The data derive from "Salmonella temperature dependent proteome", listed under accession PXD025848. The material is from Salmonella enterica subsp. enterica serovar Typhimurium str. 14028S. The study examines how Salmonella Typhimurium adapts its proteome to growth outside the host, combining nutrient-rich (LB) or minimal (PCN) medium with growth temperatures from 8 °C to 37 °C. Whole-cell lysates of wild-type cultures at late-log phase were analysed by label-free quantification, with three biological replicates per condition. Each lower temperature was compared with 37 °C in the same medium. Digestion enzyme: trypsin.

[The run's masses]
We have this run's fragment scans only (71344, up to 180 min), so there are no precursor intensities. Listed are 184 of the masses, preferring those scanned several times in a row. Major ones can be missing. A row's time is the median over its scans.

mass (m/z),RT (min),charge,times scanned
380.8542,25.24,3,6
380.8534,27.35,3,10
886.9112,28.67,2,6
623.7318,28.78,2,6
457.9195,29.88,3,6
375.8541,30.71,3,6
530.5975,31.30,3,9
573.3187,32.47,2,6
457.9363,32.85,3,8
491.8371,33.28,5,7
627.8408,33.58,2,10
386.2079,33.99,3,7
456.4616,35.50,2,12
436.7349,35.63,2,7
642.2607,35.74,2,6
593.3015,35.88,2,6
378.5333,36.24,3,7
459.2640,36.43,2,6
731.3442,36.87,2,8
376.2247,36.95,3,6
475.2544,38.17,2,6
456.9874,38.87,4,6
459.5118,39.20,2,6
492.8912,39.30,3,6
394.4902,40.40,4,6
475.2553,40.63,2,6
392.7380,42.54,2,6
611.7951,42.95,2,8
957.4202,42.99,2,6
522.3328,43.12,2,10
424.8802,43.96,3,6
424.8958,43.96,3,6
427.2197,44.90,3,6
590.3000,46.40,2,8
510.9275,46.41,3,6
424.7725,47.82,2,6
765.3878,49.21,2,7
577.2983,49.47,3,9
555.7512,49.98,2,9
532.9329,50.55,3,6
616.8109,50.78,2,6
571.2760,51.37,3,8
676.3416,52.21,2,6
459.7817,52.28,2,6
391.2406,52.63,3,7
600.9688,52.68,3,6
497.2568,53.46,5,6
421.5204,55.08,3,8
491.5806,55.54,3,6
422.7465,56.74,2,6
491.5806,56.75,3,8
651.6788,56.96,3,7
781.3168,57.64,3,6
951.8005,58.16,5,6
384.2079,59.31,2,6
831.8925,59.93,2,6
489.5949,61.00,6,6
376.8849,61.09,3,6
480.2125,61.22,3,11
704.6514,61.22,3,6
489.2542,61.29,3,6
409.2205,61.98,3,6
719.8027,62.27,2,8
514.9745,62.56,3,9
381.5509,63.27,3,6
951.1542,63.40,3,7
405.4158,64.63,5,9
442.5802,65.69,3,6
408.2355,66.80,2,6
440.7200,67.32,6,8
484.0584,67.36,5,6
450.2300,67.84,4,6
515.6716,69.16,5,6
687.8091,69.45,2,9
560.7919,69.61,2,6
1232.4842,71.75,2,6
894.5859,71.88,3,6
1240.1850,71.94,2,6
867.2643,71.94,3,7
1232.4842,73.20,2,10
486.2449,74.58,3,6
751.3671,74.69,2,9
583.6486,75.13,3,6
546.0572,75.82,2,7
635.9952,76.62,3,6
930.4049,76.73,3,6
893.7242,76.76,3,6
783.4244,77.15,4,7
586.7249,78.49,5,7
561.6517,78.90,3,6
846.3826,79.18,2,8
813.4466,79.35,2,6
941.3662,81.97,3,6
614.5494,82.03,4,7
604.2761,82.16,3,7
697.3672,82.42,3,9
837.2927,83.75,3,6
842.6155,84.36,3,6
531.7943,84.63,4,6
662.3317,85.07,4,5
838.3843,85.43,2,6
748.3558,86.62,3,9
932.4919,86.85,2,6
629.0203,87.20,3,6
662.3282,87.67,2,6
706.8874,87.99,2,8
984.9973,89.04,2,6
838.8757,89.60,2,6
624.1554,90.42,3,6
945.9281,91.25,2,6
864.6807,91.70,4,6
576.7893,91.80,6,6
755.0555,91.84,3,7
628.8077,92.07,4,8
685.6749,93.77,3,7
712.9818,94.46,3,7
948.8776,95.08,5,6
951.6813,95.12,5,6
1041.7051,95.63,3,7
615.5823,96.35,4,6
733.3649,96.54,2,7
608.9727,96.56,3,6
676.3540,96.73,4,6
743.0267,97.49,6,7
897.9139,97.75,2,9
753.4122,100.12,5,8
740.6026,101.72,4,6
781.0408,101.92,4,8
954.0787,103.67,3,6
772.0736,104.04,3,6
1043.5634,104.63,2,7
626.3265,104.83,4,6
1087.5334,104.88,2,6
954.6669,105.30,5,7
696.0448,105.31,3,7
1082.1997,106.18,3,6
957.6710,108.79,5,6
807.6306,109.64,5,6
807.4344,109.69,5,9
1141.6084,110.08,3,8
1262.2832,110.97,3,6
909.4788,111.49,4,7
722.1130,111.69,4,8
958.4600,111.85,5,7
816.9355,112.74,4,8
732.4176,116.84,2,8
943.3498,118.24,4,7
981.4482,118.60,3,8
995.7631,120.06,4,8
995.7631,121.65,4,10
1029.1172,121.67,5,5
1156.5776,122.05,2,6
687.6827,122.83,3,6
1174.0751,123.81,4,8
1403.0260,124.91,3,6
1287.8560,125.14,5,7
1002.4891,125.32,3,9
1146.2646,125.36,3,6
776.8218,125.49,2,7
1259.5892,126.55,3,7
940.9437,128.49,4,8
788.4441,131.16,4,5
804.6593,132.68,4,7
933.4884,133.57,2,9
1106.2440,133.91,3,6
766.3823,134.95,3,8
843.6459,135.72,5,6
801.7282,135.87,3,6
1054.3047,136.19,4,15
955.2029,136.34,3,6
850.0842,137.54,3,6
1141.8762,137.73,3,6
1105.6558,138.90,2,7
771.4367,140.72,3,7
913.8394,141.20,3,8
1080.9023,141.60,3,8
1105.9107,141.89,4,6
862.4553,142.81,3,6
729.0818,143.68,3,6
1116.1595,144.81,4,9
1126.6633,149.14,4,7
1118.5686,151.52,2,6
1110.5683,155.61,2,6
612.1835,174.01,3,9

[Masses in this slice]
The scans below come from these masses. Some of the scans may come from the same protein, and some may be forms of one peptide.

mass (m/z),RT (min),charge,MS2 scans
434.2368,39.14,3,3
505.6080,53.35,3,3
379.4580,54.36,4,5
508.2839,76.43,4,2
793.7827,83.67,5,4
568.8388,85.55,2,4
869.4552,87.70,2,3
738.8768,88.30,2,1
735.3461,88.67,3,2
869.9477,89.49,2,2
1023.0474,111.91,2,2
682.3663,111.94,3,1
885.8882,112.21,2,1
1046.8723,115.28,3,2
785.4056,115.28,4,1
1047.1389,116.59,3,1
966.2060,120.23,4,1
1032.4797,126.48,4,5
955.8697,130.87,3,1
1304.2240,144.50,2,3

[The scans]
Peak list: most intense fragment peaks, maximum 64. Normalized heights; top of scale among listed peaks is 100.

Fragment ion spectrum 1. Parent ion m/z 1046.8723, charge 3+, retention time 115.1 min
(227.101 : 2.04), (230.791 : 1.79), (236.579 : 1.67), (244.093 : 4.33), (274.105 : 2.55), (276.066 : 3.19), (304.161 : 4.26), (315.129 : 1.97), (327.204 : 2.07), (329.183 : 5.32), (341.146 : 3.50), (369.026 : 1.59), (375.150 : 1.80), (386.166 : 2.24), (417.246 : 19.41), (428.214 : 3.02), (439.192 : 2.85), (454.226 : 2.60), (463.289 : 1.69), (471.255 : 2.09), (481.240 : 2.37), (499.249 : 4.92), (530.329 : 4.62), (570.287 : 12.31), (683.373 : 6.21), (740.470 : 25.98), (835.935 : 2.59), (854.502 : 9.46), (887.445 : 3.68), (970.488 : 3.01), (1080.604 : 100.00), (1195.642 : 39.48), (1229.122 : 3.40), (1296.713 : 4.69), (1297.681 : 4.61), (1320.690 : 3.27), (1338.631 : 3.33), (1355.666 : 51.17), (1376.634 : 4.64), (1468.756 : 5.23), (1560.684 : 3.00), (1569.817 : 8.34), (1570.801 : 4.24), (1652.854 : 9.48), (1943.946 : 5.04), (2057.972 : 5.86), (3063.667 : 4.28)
Assigned peaks:
m/z 304.16: y2
m/z 417.25: y3
m/z 530.33: y4
m/z 740.47: y6
m/z 854.50: y7
m/z 1080.60: y9
m/z 1195.64: y10
m/z 1355.67: y11
m/z 1468.76: y12
m/z 1320.69: y24 2+
m/z 244.09: b3
m/z 428.21: b5
m/z 499.25: b6
m/z 570.29: b7
m/z 683.37: b8
m/z 1296.71: b14
m/z 1569.82: b17
m/z 835.94: b18 2+
m/z 1943.95: b20
m/z 1338.63: y11-NH3
m/z 481.24: b6-H2O
m/z 1652.85: b18-H2O
m/z 471.26: a6
m/z 227.10: int. PE
m/z 274.11: int. TGD
m/z 276.07: int. C(+57.02)D
m/z 327.20: int. IAAA
m/z 341.15: int. PEN
m/z 375.15: int. TTGD
m/z 454.23: int. ENPI
Best candidate: AGDIAAAIGLKDVTTGDTLC(+57.02)DPENPIILER - 98%
Protein: Elongation factor G (fusA, P0A1H3)

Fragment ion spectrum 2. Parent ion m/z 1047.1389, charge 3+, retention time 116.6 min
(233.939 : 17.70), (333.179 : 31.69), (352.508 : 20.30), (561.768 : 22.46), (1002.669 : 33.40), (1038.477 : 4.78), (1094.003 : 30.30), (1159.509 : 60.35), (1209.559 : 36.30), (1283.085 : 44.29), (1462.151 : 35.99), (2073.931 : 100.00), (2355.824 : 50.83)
Assigned peaks:
m/z 333.18: y3
m/z 2073.93: y21
m/z 1094.00: y22 2+
m/z 1159.51: y23 2+
Best candidate: AFGGGADFVMLGGMLAGHEESGGSVVEEN(+0.98)GEK - 50%
Protein: GMP reductase (guaC, Q8ZRT5), if the peptide is right

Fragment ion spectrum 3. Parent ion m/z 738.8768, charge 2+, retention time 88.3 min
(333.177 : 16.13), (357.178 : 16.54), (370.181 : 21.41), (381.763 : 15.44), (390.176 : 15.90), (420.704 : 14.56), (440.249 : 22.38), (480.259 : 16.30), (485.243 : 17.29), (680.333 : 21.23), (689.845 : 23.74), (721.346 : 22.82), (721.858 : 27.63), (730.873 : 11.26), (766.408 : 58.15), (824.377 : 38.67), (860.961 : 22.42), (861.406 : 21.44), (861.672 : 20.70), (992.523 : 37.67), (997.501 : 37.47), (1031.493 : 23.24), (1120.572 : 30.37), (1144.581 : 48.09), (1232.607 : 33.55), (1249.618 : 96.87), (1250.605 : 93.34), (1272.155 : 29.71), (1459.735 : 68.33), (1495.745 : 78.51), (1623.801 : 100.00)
Assigned peaks:
m/z 333.18: y3
m/z 992.52: y8
m/z 1120.57: y9
m/z 1249.62: y10
m/z 357.18: b3
m/z 485.24: b4
m/z 997.50: b8
m/z 1144.58: b9
m/z 1232.61: y10-NH3
m/z 680.33: y11-H2O 2+
Best candidate: VQEQENRIFNSL - 90%
Protein: GMP reductase (guaC, Q8ZRT5)

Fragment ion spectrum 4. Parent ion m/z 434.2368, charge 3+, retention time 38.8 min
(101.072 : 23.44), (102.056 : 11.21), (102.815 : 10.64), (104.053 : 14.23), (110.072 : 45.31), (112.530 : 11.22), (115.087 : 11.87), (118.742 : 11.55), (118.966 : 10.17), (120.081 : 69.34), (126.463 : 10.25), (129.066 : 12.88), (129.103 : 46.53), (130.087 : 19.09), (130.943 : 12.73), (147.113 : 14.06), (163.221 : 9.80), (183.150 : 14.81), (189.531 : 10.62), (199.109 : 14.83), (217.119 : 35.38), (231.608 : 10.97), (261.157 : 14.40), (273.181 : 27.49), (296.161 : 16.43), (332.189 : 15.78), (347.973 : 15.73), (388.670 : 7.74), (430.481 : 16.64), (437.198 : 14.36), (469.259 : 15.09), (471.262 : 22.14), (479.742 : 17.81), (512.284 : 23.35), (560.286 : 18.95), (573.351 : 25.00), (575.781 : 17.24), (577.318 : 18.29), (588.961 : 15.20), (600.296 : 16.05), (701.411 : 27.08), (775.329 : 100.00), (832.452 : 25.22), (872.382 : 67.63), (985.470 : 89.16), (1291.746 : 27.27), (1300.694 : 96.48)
Assigned peaks:
m/z 147.11: y1
m/z 261.16: y2
m/z 332.19: y3
m/z 600.30: y5
m/z 577.32: y10 2+
m/z 573.35: b5
m/z 701.41: b6
m/z 832.45: b7
m/z 129.10: y1-H2O
m/z 130.09: y1-NH3
m/z 1300.69: parent
m/z 101.07: Imm-Q
m/z 104.05: Imm-M
m/z 110.07: Imm-H
m/z 120.08: Imm-F
Best candidate: FGRIVQMHANK - 99%
Protein: Elongation factor G (fusA, P0A1H3)

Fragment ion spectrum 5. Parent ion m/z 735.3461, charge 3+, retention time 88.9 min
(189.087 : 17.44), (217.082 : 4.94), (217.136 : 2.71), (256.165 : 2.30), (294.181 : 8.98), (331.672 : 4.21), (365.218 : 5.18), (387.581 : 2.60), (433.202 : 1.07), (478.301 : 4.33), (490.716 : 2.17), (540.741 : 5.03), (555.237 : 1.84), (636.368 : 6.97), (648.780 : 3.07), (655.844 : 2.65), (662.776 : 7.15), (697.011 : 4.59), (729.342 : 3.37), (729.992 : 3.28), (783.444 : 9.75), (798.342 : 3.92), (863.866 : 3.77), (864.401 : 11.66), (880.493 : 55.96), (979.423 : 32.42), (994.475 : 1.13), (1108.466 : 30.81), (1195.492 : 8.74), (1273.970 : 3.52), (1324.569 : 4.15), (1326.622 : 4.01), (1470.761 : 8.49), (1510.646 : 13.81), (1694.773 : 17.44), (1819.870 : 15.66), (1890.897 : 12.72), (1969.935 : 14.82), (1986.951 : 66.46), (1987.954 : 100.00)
Assigned peaks:
m/z 294.18: y2
m/z 365.22: y3
m/z 478.30: y4
m/z 636.37: y6
m/z 783.44: y7
m/z 880.49: y8
m/z 1326.62: y12
m/z 1819.87: y16
m/z 1890.90: y17
m/z 1987.95: y18
m/z 994.48: y18 2+
m/z 217.08: b2
m/z 540.74: b10 2+
m/z 1195.49: b11
m/z 662.78: b12 2+
m/z 863.87: b16 2+
m/z 1969.94: y18-H2O
m/z 189.09: a2
m/z 729.34: parent-H2O 3+
m/z 256.17: int. ALA
Best candidate: DTPAERHASDDEPFSALAFK - 99%
Protein: Elongation factor G (fusA, P0A1H3)

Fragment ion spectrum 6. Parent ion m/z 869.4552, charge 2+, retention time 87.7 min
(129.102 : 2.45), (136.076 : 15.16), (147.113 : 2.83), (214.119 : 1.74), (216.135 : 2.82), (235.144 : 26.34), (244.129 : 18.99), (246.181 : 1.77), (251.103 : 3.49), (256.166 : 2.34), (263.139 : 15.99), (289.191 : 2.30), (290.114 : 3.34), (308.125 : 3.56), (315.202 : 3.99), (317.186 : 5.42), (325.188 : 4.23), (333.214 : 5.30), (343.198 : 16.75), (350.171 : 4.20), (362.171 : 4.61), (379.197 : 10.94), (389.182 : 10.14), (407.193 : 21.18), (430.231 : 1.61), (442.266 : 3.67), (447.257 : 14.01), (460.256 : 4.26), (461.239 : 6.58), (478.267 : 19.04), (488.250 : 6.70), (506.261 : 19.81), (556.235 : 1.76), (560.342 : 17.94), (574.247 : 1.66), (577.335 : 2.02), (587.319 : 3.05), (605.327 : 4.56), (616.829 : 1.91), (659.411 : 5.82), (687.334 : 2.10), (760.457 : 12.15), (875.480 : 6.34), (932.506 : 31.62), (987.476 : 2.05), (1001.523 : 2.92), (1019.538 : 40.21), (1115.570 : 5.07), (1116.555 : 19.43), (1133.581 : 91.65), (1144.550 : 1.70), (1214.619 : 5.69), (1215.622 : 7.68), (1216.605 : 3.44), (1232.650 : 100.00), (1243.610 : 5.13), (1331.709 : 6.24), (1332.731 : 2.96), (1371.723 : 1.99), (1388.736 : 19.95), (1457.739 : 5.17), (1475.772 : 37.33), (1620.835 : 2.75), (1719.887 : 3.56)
Assigned peaks:
m/z 147.11: y1
m/z 246.18: y2
m/z 333.21: y3
m/z 447.26: y4
m/z 560.34: y5
m/z 659.41: y6
m/z 760.46: y7
m/z 875.48: y8
m/z 932.51: y9
m/z 1019.54: y10
m/z 1133.58: y11
m/z 1232.65: y12
m/z 616.83: y12 2+
m/z 1331.71: y13
m/z 1388.74: y14
m/z 1475.77: y15
m/z 263.14: b2
m/z 350.17: b3
m/z 407.19: b4
m/z 506.26: b5
m/z 605.33: b6
m/z 129.10: y1-H2O
m/z 315.20: y3-H2O
m/z 430.23: y4-NH3
m/z 1001.52: y10-H2O
m/z 1115.57: y11-H2O
m/z 1116.56: y11-NH3
m/z 1215.62: y12-NH3
m/z 1371.72: y14-NH3
m/z 1620.84: y16-H2O
m/z 389.18: b4-H2O
m/z 488.25: b5-H2O
m/z 587.32: b6-H2O
m/z 235.14: a2
m/z 379.20: a4
m/z 478.27: a5
m/z 577.34: a6
m/z 214.12: int. VN
m/z 244.13: int. SGV
m/z 251.10: int. YS
m/z 256.17: int. GVV
m/z 290.11: int. YSG-H2O
m/z 308.13: int. YSG
m/z 343.20: int. SGVV
m/z 136.08: Imm-Y
Best candidate: VYSGVVNSGDTVLNSVK - 99%
Protein: Elongation factor G (fusA, P0A1H3)

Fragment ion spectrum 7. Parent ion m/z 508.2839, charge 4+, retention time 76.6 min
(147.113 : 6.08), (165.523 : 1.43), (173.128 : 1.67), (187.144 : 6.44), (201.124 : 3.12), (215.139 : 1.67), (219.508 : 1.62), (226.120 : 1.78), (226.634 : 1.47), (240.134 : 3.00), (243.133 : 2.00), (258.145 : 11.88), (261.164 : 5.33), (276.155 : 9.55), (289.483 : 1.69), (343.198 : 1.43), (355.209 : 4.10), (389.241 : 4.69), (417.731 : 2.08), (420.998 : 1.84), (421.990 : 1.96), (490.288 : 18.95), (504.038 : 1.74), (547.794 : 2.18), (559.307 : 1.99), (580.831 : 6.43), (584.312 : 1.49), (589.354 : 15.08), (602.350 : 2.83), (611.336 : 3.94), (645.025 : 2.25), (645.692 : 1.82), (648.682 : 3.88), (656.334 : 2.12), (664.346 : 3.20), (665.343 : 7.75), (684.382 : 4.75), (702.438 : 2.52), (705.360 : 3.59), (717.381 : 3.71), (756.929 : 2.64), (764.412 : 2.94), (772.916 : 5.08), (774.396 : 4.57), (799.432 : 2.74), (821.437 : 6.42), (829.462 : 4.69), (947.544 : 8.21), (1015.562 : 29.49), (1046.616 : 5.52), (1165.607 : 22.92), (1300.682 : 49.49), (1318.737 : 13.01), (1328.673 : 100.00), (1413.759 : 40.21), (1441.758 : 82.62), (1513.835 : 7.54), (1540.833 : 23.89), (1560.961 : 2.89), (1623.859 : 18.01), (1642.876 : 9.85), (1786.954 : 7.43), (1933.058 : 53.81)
Assigned peaks:
m/z 147.11: y1
m/z 276.16: y2
m/z 389.24: y3
m/z 490.29: y4
m/z 589.35: y5
m/z 702.44: y6
m/z 1318.74: y11
m/z 559.31: y14 3+
m/z 1933.06: y16
m/z 645.03: y16 3+
m/z 355.21: b3
m/z 226.63: b4 2+
m/z 547.79: b9 2+
m/z 1165.61: b10
m/z 1328.67: b11
m/z 1441.76: b12
m/z 1540.83: b13
m/z 821.44: b14 2+
m/z 258.15: y2-H2O
m/z 656.33: b11-NH3 2+
m/z 1623.86: b14-H2O
m/z 1300.68: a11
m/z 1413.76: a12
m/z 1015.56: parent 2+
m/z 173.13: int. VT-CO
m/z 187.14: int. TI-CO
m/z 201.12: int. VT
m/z 215.14: int. TI
m/z 243.13: int. IE
Best candidate: PTRPPYPREAYIVTIEK - 99%
Protein: Protein YaiA (yaiA, A0A0F6AXK8)

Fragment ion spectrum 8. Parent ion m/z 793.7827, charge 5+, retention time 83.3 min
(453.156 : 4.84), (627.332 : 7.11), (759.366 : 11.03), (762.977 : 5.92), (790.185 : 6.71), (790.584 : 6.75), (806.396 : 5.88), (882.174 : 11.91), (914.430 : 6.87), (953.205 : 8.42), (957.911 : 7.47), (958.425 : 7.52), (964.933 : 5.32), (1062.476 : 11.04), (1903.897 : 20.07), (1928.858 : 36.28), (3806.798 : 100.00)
Assigned peaks:
m/z 1062.48: y10
m/z 1928.86: y18
m/z 964.93: y18 2+
m/z 3806.80: y34
m/z 1903.90: y34 2+
m/z 790.19: parent-H2O 5+
Best candidate: GTPGQTVTWYQLRADHPKPDSLTSEHPTAEEAMDAK - 60%
Protein: Protein YaiA (yaiA, A0A0F6AXK8), if the peptide is right

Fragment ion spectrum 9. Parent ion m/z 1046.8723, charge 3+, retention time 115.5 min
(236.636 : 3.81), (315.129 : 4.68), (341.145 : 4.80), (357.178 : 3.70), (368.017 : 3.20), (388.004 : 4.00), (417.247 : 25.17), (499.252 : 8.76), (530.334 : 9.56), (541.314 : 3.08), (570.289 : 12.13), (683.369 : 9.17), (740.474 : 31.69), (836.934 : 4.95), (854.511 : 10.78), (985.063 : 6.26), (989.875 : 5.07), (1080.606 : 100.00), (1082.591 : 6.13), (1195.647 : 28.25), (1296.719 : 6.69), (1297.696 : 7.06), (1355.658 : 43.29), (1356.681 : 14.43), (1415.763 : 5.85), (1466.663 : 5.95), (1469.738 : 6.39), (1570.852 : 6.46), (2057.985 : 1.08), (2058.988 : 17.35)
The same precursor as scan 1 and at about the same time. The peaks in common include that scan's b8, b14, y3, y4, y6, y7, y9 and y11.
Assigned peaks:
m/z 417.25: y3
m/z 530.33: y4
m/z 740.47: y6
m/z 854.51: y7
m/z 1080.61: y9
m/z 1355.66: y11
m/z 357.18: b4
m/z 499.25: b6
m/z 570.29: b7
m/z 683.37: b8
m/z 1296.72: b14
m/z 2058.99: b21
m/z 341.15: int. PEN
Best candidate: AGDIAAAIGLKDVTTGDTLC(+57.02)DPENPIILER - 90%
Protein: Elongation factor G (fusA, P0A1H3)

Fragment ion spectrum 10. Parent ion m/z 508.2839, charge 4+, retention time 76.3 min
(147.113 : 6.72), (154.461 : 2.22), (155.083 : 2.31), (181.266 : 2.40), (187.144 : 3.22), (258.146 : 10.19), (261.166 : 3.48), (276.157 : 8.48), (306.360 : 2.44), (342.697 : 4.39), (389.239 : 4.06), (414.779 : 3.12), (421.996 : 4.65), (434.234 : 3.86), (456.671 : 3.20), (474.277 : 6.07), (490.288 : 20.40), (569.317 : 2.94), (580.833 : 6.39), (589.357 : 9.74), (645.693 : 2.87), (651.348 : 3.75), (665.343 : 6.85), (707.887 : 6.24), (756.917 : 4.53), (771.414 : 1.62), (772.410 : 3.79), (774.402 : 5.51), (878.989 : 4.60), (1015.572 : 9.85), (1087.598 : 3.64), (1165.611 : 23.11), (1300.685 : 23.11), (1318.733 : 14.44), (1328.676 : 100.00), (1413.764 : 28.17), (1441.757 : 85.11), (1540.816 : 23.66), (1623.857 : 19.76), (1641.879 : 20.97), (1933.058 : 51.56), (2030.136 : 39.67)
Same precursor as scan 7 and at about the same time. Recurring here: scan 7's b13, y1, y2, y3, y4, y5, y11 and y16.
Assigned peaks:
m/z 147.11: y1
m/z 276.16: y2
m/z 389.24: y3
m/z 490.29: y4
m/z 589.36: y5
m/z 1318.73: y11
m/z 1933.06: y16
m/z 1165.61: b10
m/z 1328.68: b11
m/z 1441.76: b12
m/z 1540.82: b13
m/z 1641.88: b14
m/z 258.15: y2-H2O
m/z 1623.86: b14-H2O
m/z 1300.69: a11
m/z 1413.76: a12
Best candidate: PTRPPYPREAYIVTIEK - 99%
Protein: Protein YaiA (yaiA, A0A0F6AXK8)

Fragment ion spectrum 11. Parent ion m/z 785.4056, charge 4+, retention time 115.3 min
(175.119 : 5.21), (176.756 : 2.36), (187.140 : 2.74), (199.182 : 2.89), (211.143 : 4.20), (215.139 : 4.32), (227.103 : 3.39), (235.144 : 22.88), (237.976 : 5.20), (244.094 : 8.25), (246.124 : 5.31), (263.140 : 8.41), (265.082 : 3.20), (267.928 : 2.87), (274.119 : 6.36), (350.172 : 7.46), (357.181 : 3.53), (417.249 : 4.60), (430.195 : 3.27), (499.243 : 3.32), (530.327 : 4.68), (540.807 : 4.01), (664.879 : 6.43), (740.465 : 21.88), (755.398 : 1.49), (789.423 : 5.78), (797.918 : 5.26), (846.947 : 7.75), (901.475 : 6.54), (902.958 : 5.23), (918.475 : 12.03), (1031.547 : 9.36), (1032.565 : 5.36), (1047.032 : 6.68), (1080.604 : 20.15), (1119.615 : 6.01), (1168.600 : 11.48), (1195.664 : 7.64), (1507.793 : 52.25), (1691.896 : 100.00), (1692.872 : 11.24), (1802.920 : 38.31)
Same neutral mass as scan 1, in a different charge state and at about the same time. The peaks in common include scan 1's b3, b6, y3, y4, y6 and y9.
Assigned peaks:
m/z 175.12: y1
m/z 417.25: y3
m/z 530.33: y4
m/z 740.47: y6
m/z 1080.60: y9
m/z 540.81: y9 2+
m/z 244.09: b3
m/z 357.18: b4
m/z 499.24: b6
m/z 1195.66: b13
Best candidate: AGDIAAAIGLKDVTTGDTLC(+57.02)DPENPIILER - 90%
Protein: Elongation factor G (fusA, P0A1H3)

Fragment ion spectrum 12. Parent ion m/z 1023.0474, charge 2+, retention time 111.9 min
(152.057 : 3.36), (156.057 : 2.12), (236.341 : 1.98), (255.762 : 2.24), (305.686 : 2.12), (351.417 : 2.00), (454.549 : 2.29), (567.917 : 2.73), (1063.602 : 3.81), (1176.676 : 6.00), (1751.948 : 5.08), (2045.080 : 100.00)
Assigned peaks:
m/z 1063.60: b9
m/z 1176.68: b10
m/z 2045.08: parent
Best candidate: (-17.03)-QRVLNNEIILVTC(+57.02)GSAFK - 60%
Protein: Elongation factor G (fusA, P0A1H3), if the peptide is right

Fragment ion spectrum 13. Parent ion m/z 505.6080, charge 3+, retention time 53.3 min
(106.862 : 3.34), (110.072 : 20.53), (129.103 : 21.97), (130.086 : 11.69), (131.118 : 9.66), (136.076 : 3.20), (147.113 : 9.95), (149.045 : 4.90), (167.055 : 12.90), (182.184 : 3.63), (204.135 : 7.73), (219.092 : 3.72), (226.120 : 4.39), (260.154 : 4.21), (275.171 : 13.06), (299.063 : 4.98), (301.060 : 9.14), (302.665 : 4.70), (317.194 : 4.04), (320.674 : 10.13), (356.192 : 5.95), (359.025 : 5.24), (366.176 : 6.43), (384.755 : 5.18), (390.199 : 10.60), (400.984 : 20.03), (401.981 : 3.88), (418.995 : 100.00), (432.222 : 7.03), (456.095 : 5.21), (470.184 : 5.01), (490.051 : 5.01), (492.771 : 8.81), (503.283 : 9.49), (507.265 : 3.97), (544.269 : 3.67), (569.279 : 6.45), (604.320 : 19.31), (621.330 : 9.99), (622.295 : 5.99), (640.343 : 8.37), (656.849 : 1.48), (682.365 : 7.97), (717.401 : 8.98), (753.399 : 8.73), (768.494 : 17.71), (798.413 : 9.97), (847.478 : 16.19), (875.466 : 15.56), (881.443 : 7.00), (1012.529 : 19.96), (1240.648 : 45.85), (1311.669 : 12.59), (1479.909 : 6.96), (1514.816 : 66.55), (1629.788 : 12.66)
Assigned peaks:
m/z 147.11: y1
m/z 204.14: y2
m/z 275.17: y3
m/z 390.20: y4
m/z 503.28: y5
m/z 640.34: y6
m/z 320.67: y6 2+
m/z 356.19: y7 2+
m/z 798.41: y8
m/z 604.32: b5
m/z 302.67: b5 2+
m/z 717.40: b6
m/z 875.47: b8
m/z 1012.53: b9
m/z 1240.65: b11
m/z 1311.67: b12
m/z 129.10: y1-H2O
m/z 130.09: y1-NH3
m/z 847.48: a8
m/z 1514.82: parent
m/z 366.18: int. HID
m/z 110.07: Imm-H
m/z 136.08: Imm-Y
Best candidate: YRNIGISAHIDAGK - 99%
Protein: Elongation factor G (fusA, P0A1H3)

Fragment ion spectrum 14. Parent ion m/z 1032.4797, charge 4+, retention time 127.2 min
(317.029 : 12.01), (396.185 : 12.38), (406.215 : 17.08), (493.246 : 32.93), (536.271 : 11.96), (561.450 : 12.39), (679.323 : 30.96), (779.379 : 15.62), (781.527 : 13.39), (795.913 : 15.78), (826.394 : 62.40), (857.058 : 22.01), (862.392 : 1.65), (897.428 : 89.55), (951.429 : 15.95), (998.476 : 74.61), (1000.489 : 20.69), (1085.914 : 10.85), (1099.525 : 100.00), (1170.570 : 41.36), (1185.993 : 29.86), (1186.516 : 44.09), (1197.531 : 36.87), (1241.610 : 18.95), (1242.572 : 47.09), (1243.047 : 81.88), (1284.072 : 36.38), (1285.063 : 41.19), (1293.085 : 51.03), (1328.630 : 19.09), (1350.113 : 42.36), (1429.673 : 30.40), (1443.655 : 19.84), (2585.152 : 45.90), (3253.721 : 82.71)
Assigned peaks:
m/z 406.22: y4
m/z 493.25: y5
m/z 679.32: y6
m/z 826.39: y7
m/z 897.43: y8
m/z 998.48: y9
m/z 1099.53: y10
m/z 1170.57: y11
m/z 1241.61: y12
m/z 1328.63: y13
m/z 1429.67: y14
m/z 779.38: b8
m/z 1197.53: b12
m/z 1185.99: b21 2+
m/z 1242.57: b22 2+
m/z 2585.15: b23
m/z 1293.09: b23 2+
m/z 862.39: b23 3+
m/z 1443.66: b26 2+
m/z 1284.07: b23-H2O 2+
Best candidate: IGEVHDGAATMDWMEQEQERGITITSAATTAFWSGMAK - 90%
Protein: Elongation factor G (fusA, P0A1H3)

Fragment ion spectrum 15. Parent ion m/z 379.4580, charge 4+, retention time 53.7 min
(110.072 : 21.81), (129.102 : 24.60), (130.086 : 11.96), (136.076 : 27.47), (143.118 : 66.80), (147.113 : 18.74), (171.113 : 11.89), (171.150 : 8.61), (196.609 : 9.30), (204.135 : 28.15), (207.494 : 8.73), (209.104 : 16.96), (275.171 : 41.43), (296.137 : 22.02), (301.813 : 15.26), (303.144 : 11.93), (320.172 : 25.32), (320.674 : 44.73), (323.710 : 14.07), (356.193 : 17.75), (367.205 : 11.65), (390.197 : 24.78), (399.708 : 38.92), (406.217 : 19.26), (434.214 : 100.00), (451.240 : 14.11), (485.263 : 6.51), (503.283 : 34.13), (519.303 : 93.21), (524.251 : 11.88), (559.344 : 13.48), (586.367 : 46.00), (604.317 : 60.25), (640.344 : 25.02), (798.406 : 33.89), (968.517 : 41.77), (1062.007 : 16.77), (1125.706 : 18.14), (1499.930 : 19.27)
The same neutral mass as scan 13, at another charge and at about the same time. The peaks in common include scan 13's y2, y3, y4, y5, y6, y6 2+, y7 2+ and y8.
Assigned peaks:
m/z 147.11: y1
m/z 204.14: y2
m/z 275.17: y3
m/z 390.20: y4
m/z 503.28: y5
m/z 640.34: y6
m/z 320.67: y6 2+
m/z 356.19: y7 2+
m/z 798.41: y8
m/z 399.71: y8 2+
m/z 968.52: y10
m/z 320.17: b2
m/z 434.21: b3
m/z 604.32: b5
m/z 129.10: y1-H2O
m/z 130.09: y1-NH3
m/z 303.14: b2-NH3
m/z 406.22: a3
m/z 143.12: int. IG-CO
m/z 171.11: int. IG
m/z 209.10: int. AH
m/z 296.14: int. SAH
m/z 110.07: Imm-H
m/z 136.08: Imm-Y
Best candidate: YRNIGISAHIDAGK - 99%
Protein: Elongation factor G (fusA, P0A1H3)

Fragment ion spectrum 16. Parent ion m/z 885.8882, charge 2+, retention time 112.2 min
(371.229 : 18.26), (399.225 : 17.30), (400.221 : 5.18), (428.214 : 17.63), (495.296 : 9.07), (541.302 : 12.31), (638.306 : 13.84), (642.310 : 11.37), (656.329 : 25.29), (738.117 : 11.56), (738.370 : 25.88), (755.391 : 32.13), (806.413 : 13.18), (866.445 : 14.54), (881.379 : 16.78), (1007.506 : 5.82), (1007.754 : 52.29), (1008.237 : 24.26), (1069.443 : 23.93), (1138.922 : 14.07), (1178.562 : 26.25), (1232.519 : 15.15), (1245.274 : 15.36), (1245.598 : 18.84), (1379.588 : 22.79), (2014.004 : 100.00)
Assigned peaks:
m/z 881.38: y8
m/z 1069.44: y10
m/z 1232.52: y11
m/z 1379.59: y12
Best candidate: FMLFYGMSSESAMNR - 90%
Protein: GMP reductase (guaC, Q8ZRT5)

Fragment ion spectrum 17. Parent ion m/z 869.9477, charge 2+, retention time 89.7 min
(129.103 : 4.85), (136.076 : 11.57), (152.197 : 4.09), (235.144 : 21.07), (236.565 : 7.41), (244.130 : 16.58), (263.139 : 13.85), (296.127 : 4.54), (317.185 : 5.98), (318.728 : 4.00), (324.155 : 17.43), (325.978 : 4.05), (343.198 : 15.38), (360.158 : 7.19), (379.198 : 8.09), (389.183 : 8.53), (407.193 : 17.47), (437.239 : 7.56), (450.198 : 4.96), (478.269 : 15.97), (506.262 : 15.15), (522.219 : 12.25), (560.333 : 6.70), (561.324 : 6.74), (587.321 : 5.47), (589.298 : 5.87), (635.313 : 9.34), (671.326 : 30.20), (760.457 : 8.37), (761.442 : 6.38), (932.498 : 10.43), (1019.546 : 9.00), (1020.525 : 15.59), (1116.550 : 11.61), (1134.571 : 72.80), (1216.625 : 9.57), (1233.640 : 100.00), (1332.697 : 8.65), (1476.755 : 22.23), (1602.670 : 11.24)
Assigned peaks:
m/z 561.32: y5
m/z 761.44: y7
m/z 1020.53: y10
m/z 1134.57: y11
m/z 1233.64: y12
m/z 1332.70: y13
m/z 1476.76: y15
m/z 263.14: b2
m/z 407.19: b4
m/z 506.26: b5
m/z 129.10: y1-H2O
m/z 1116.55: y11-H2O
m/z 389.18: b4-H2O
m/z 587.32: b6-H2O
m/z 235.14: a2
m/z 379.20: a4
m/z 478.27: a5
m/z 244.13: int. SGV
m/z 343.20: int. SGVV
m/z 136.08: Imm-Y
Best candidate: VYSGVVNSGDTVLN(+0.98)SVK - 45%; or VYSGVVN(+0.98)SGDTVLNSVK - 35%
Protein: Elongation factor G (fusA, P0A1H3), if the peptide is right

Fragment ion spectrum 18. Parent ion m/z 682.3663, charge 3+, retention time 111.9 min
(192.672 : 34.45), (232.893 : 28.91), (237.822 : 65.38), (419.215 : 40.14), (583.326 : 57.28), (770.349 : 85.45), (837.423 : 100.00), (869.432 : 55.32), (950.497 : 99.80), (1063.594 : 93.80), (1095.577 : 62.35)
Assigned peaks:
m/z 770.35: y7
m/z 869.43: y8
m/z 1095.58: y10
m/z 837.42: b7
m/z 419.22: b7 2+
m/z 950.50: b8
m/z 1063.59: b9
Best candidate: (-17.03)-QRVLNNEIILVTC(+57.02)GSAFK - 90%
Protein: Elongation factor G (fusA, P0A1H3)

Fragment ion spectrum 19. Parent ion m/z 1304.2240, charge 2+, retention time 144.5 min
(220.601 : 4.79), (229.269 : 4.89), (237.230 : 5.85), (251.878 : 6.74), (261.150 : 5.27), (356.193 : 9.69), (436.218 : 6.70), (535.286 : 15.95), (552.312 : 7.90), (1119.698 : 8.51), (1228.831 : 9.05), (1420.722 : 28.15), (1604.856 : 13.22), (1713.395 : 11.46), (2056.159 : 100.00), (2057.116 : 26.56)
Assigned peaks:
m/z 1420.72: y14
m/z 1604.86: y16
m/z 2056.16: y20
m/z 356.19: b4
m/z 552.31: b6
m/z 436.22: b5-NH3
m/z 535.29: b6-NH3
Best candidate: LGANPVPLQLAIGAEEGFTGVVDLVK - 60%
Protein: Elongation factor G (fusA, P0A1H3), if the peptide is right

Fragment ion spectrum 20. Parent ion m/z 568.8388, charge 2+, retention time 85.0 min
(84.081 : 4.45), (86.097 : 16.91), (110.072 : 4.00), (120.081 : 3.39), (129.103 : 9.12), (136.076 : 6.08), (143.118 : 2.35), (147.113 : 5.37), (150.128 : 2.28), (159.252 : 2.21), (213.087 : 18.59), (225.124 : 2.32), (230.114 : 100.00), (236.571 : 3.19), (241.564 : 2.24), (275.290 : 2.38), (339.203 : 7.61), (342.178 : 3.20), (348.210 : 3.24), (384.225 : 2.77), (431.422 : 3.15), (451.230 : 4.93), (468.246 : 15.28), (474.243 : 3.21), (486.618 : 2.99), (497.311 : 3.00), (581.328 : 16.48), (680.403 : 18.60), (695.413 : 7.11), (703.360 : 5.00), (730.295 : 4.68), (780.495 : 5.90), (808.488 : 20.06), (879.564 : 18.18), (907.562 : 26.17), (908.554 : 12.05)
Assigned peaks:
m/z 147.11: y1
m/z 680.40: y6
m/z 808.49: y7
m/z 907.56: y8
m/z 230.11: b3
m/z 129.10: y1-H2O
m/z 84.08: Imm-K-NH3
m/z 86.10: Imm-L/I
m/z 136.08: Imm-Y
Best candidate: AASVKGLLYSK - 90%
Protein: Translation initiation factor IF-2 (infB_1, A0A379UWQ8)

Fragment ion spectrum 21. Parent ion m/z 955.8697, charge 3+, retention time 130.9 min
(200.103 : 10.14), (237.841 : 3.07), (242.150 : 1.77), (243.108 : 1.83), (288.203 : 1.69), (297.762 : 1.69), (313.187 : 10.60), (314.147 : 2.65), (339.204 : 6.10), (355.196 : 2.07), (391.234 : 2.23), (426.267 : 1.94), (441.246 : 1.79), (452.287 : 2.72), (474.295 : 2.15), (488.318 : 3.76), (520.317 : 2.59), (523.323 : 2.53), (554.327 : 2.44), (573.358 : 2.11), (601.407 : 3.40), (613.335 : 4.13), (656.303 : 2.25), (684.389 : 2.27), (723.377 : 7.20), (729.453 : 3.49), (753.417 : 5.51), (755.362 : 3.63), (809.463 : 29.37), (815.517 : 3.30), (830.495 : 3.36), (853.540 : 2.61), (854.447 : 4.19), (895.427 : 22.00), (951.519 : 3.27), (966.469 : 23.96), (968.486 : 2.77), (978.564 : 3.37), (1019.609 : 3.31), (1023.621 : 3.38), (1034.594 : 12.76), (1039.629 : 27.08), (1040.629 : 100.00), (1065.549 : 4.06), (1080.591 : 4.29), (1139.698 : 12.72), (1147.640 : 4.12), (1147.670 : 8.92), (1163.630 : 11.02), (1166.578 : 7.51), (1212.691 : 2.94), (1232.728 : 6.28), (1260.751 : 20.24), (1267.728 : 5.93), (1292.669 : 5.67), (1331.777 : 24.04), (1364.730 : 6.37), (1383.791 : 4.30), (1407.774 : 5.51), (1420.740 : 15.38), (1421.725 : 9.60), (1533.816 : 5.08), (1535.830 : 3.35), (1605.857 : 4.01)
Assigned peaks:
m/z 474.30: y4
m/z 573.36: y5
m/z 729.45: y7
m/z 830.50: y8
m/z 1034.59: y10
m/z 1163.63: y11
m/z 1292.67: y12
m/z 1420.74: y14
m/z 1533.82: y15
m/z 613.34: b6
m/z 809.46: b8
m/z 1019.61: b10
m/z 1147.67: b11
m/z 1260.75: b12
m/z 1331.78: b13
m/z 242.15: int. LGA
m/z 243.11: int. GAN
m/z 313.19: int. QLA
m/z 339.20: int. PLQ
m/z 452.29: int. PLQL
m/z 523.32: int. PLQLA
Best candidate: TRLGANPVPLQLAIGAEEGFTGVVDLVK at M+1 - 99%
Protein: Elongation factor G (fusA, P0A1H3)

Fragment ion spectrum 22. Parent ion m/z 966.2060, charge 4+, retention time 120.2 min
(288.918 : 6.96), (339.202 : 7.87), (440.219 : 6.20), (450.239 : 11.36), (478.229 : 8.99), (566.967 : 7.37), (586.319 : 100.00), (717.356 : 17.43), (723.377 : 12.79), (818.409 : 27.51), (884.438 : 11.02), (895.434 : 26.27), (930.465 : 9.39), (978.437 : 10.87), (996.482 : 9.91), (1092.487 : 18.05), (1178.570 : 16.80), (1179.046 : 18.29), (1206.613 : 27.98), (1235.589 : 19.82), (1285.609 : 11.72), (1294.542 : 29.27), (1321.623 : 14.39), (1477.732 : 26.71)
Assigned peaks:
m/z 586.32: y6
m/z 717.36: y7
m/z 818.41: y8
m/z 978.44: y9
m/z 1092.49: y11
m/z 1294.54: y13
m/z 478.23: b5
m/z 1178.57: b24 2+
m/z 339.20: int. PQL
Best candidate: TGVGYPQLSAVIEC(+57.02)ADAAHGLGGMIVSDGGC(+57.02)TMPGDVAK - 60%
Protein: GMP reductase (guaC, Q8ZRT5), if the peptide is right

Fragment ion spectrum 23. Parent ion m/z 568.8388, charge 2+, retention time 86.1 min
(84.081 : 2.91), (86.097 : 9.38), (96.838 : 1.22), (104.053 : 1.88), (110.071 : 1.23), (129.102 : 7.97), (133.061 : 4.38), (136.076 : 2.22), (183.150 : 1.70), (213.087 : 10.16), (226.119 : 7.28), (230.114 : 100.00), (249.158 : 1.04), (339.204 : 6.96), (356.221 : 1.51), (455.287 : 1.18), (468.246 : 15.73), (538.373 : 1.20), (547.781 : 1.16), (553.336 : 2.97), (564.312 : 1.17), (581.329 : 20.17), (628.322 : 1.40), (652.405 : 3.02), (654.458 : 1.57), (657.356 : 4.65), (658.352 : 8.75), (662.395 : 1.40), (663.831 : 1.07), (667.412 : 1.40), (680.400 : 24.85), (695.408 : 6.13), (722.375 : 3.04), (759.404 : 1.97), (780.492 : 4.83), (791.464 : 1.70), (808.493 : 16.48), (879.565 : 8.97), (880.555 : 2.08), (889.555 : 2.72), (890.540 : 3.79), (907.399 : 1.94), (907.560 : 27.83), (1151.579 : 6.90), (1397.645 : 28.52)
The same precursor as scan 20. Recurring here: that scan's b3, y6, y7 and y8.
Assigned peaks:
m/z 680.40: y6
m/z 808.49: y7
m/z 907.56: y8
m/z 230.11: b3
m/z 129.10: y1-H2O
m/z 662.40: y6-H2O
m/z 791.46: y7-NH3
m/z 889.56: y8-H2O
m/z 890.54: y8-NH3
m/z 84.08: Imm-K-NH3
m/z 86.10: Imm-L/I
m/z 136.08: Imm-Y
Best candidate: AASVKGLLYSK - 90%
Protein: Translation initiation factor IF-2 (infB_1, A0A379UWQ8)

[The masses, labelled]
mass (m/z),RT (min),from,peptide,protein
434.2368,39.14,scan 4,FGRIVQMHANK,fusA
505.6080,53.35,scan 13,YRNIGISAHIDAGK,fusA
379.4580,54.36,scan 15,YRNIGISAHIDAGK,fusA
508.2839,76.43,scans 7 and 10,PTRPPYPREAYIVTIEK,yaiA
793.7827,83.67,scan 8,GTPGQTVTWYQLRADHPKPDSLTSEHPTAEEAMDAK (uncertain),"yaiA, if the peptide is right"
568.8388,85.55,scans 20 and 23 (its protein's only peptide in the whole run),AASVKGLLYSK,Translation initiation factor IF-2 (A0A379UWQ8) (rests on one peptide)
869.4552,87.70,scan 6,VYSGVVNSGDTVLNSVK,fusA
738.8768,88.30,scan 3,VQEQENRIFNSL,guaC
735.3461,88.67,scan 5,DTPAERHASDDEPFSALAFK,fusA
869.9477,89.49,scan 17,VYSGVVNSGDTVLN(+0.98)SVK (only a guess),"fusA, if the peptide is right"
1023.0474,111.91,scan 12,(-17.03)-QRVLNNEIILVTC(+57.02)GSAFK (uncertain),"fusA, if the peptide is right"
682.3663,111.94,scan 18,(-17.03)-QRVLNNEIILVTC(+57.02)GSAFK,fusA
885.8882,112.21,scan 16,FMLFYGMSSESAMNR,guaC
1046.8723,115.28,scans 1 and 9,AGDIAAAIGLKDVTTGDTLC(+57.02)DPENPIILER,fusA
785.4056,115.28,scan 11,AGDIAAAIGLKDVTTGDTLC(+57.02)DPENPIILER,fusA
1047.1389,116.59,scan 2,AFGGGADFVMLGGMLAGHEESGGSVVEEN(+0.98)GEK (uncertain),"guaC, if the peptide is right"
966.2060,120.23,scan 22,TGVGYPQLSAVIEC(+57.02)ADAAHGLGGMIVSDGGC(+57.02)TMPGDVAK (uncertain),"guaC, if the peptide is right"
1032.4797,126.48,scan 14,IGEVHDGAATMDWMEQEQERGITITSAATTAFWSGMAK,fusA
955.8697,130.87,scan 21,TRLGANPVPLQLAIGAEEGFTGVVDLVK at M+1,fusA
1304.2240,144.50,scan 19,LGANPVPLQLAIGAEEGFTGVVDLVK (uncertain),"fusA, if the peptide is right"

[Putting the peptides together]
- Scans 1, 4, 5, 6, 9, 11, 13, 14, 15, 18 and 21: 8 peptides of Elongation factor G (fusA, P0A1H3). These scans cover residues 10-23, 40-77, 160-187, 254-271, 304-323, 338-354, 360-370 and 379-408 of its 704 residues. Scans 12, 17 and 19 may belong here too.
- Scans 3 and 16: 2 peptides of GMP reductase (guaC, Q8ZRT5). These scans cover residues 263-277 and 336-347 of its 347 residues. Scans 2 and 22 may belong here too.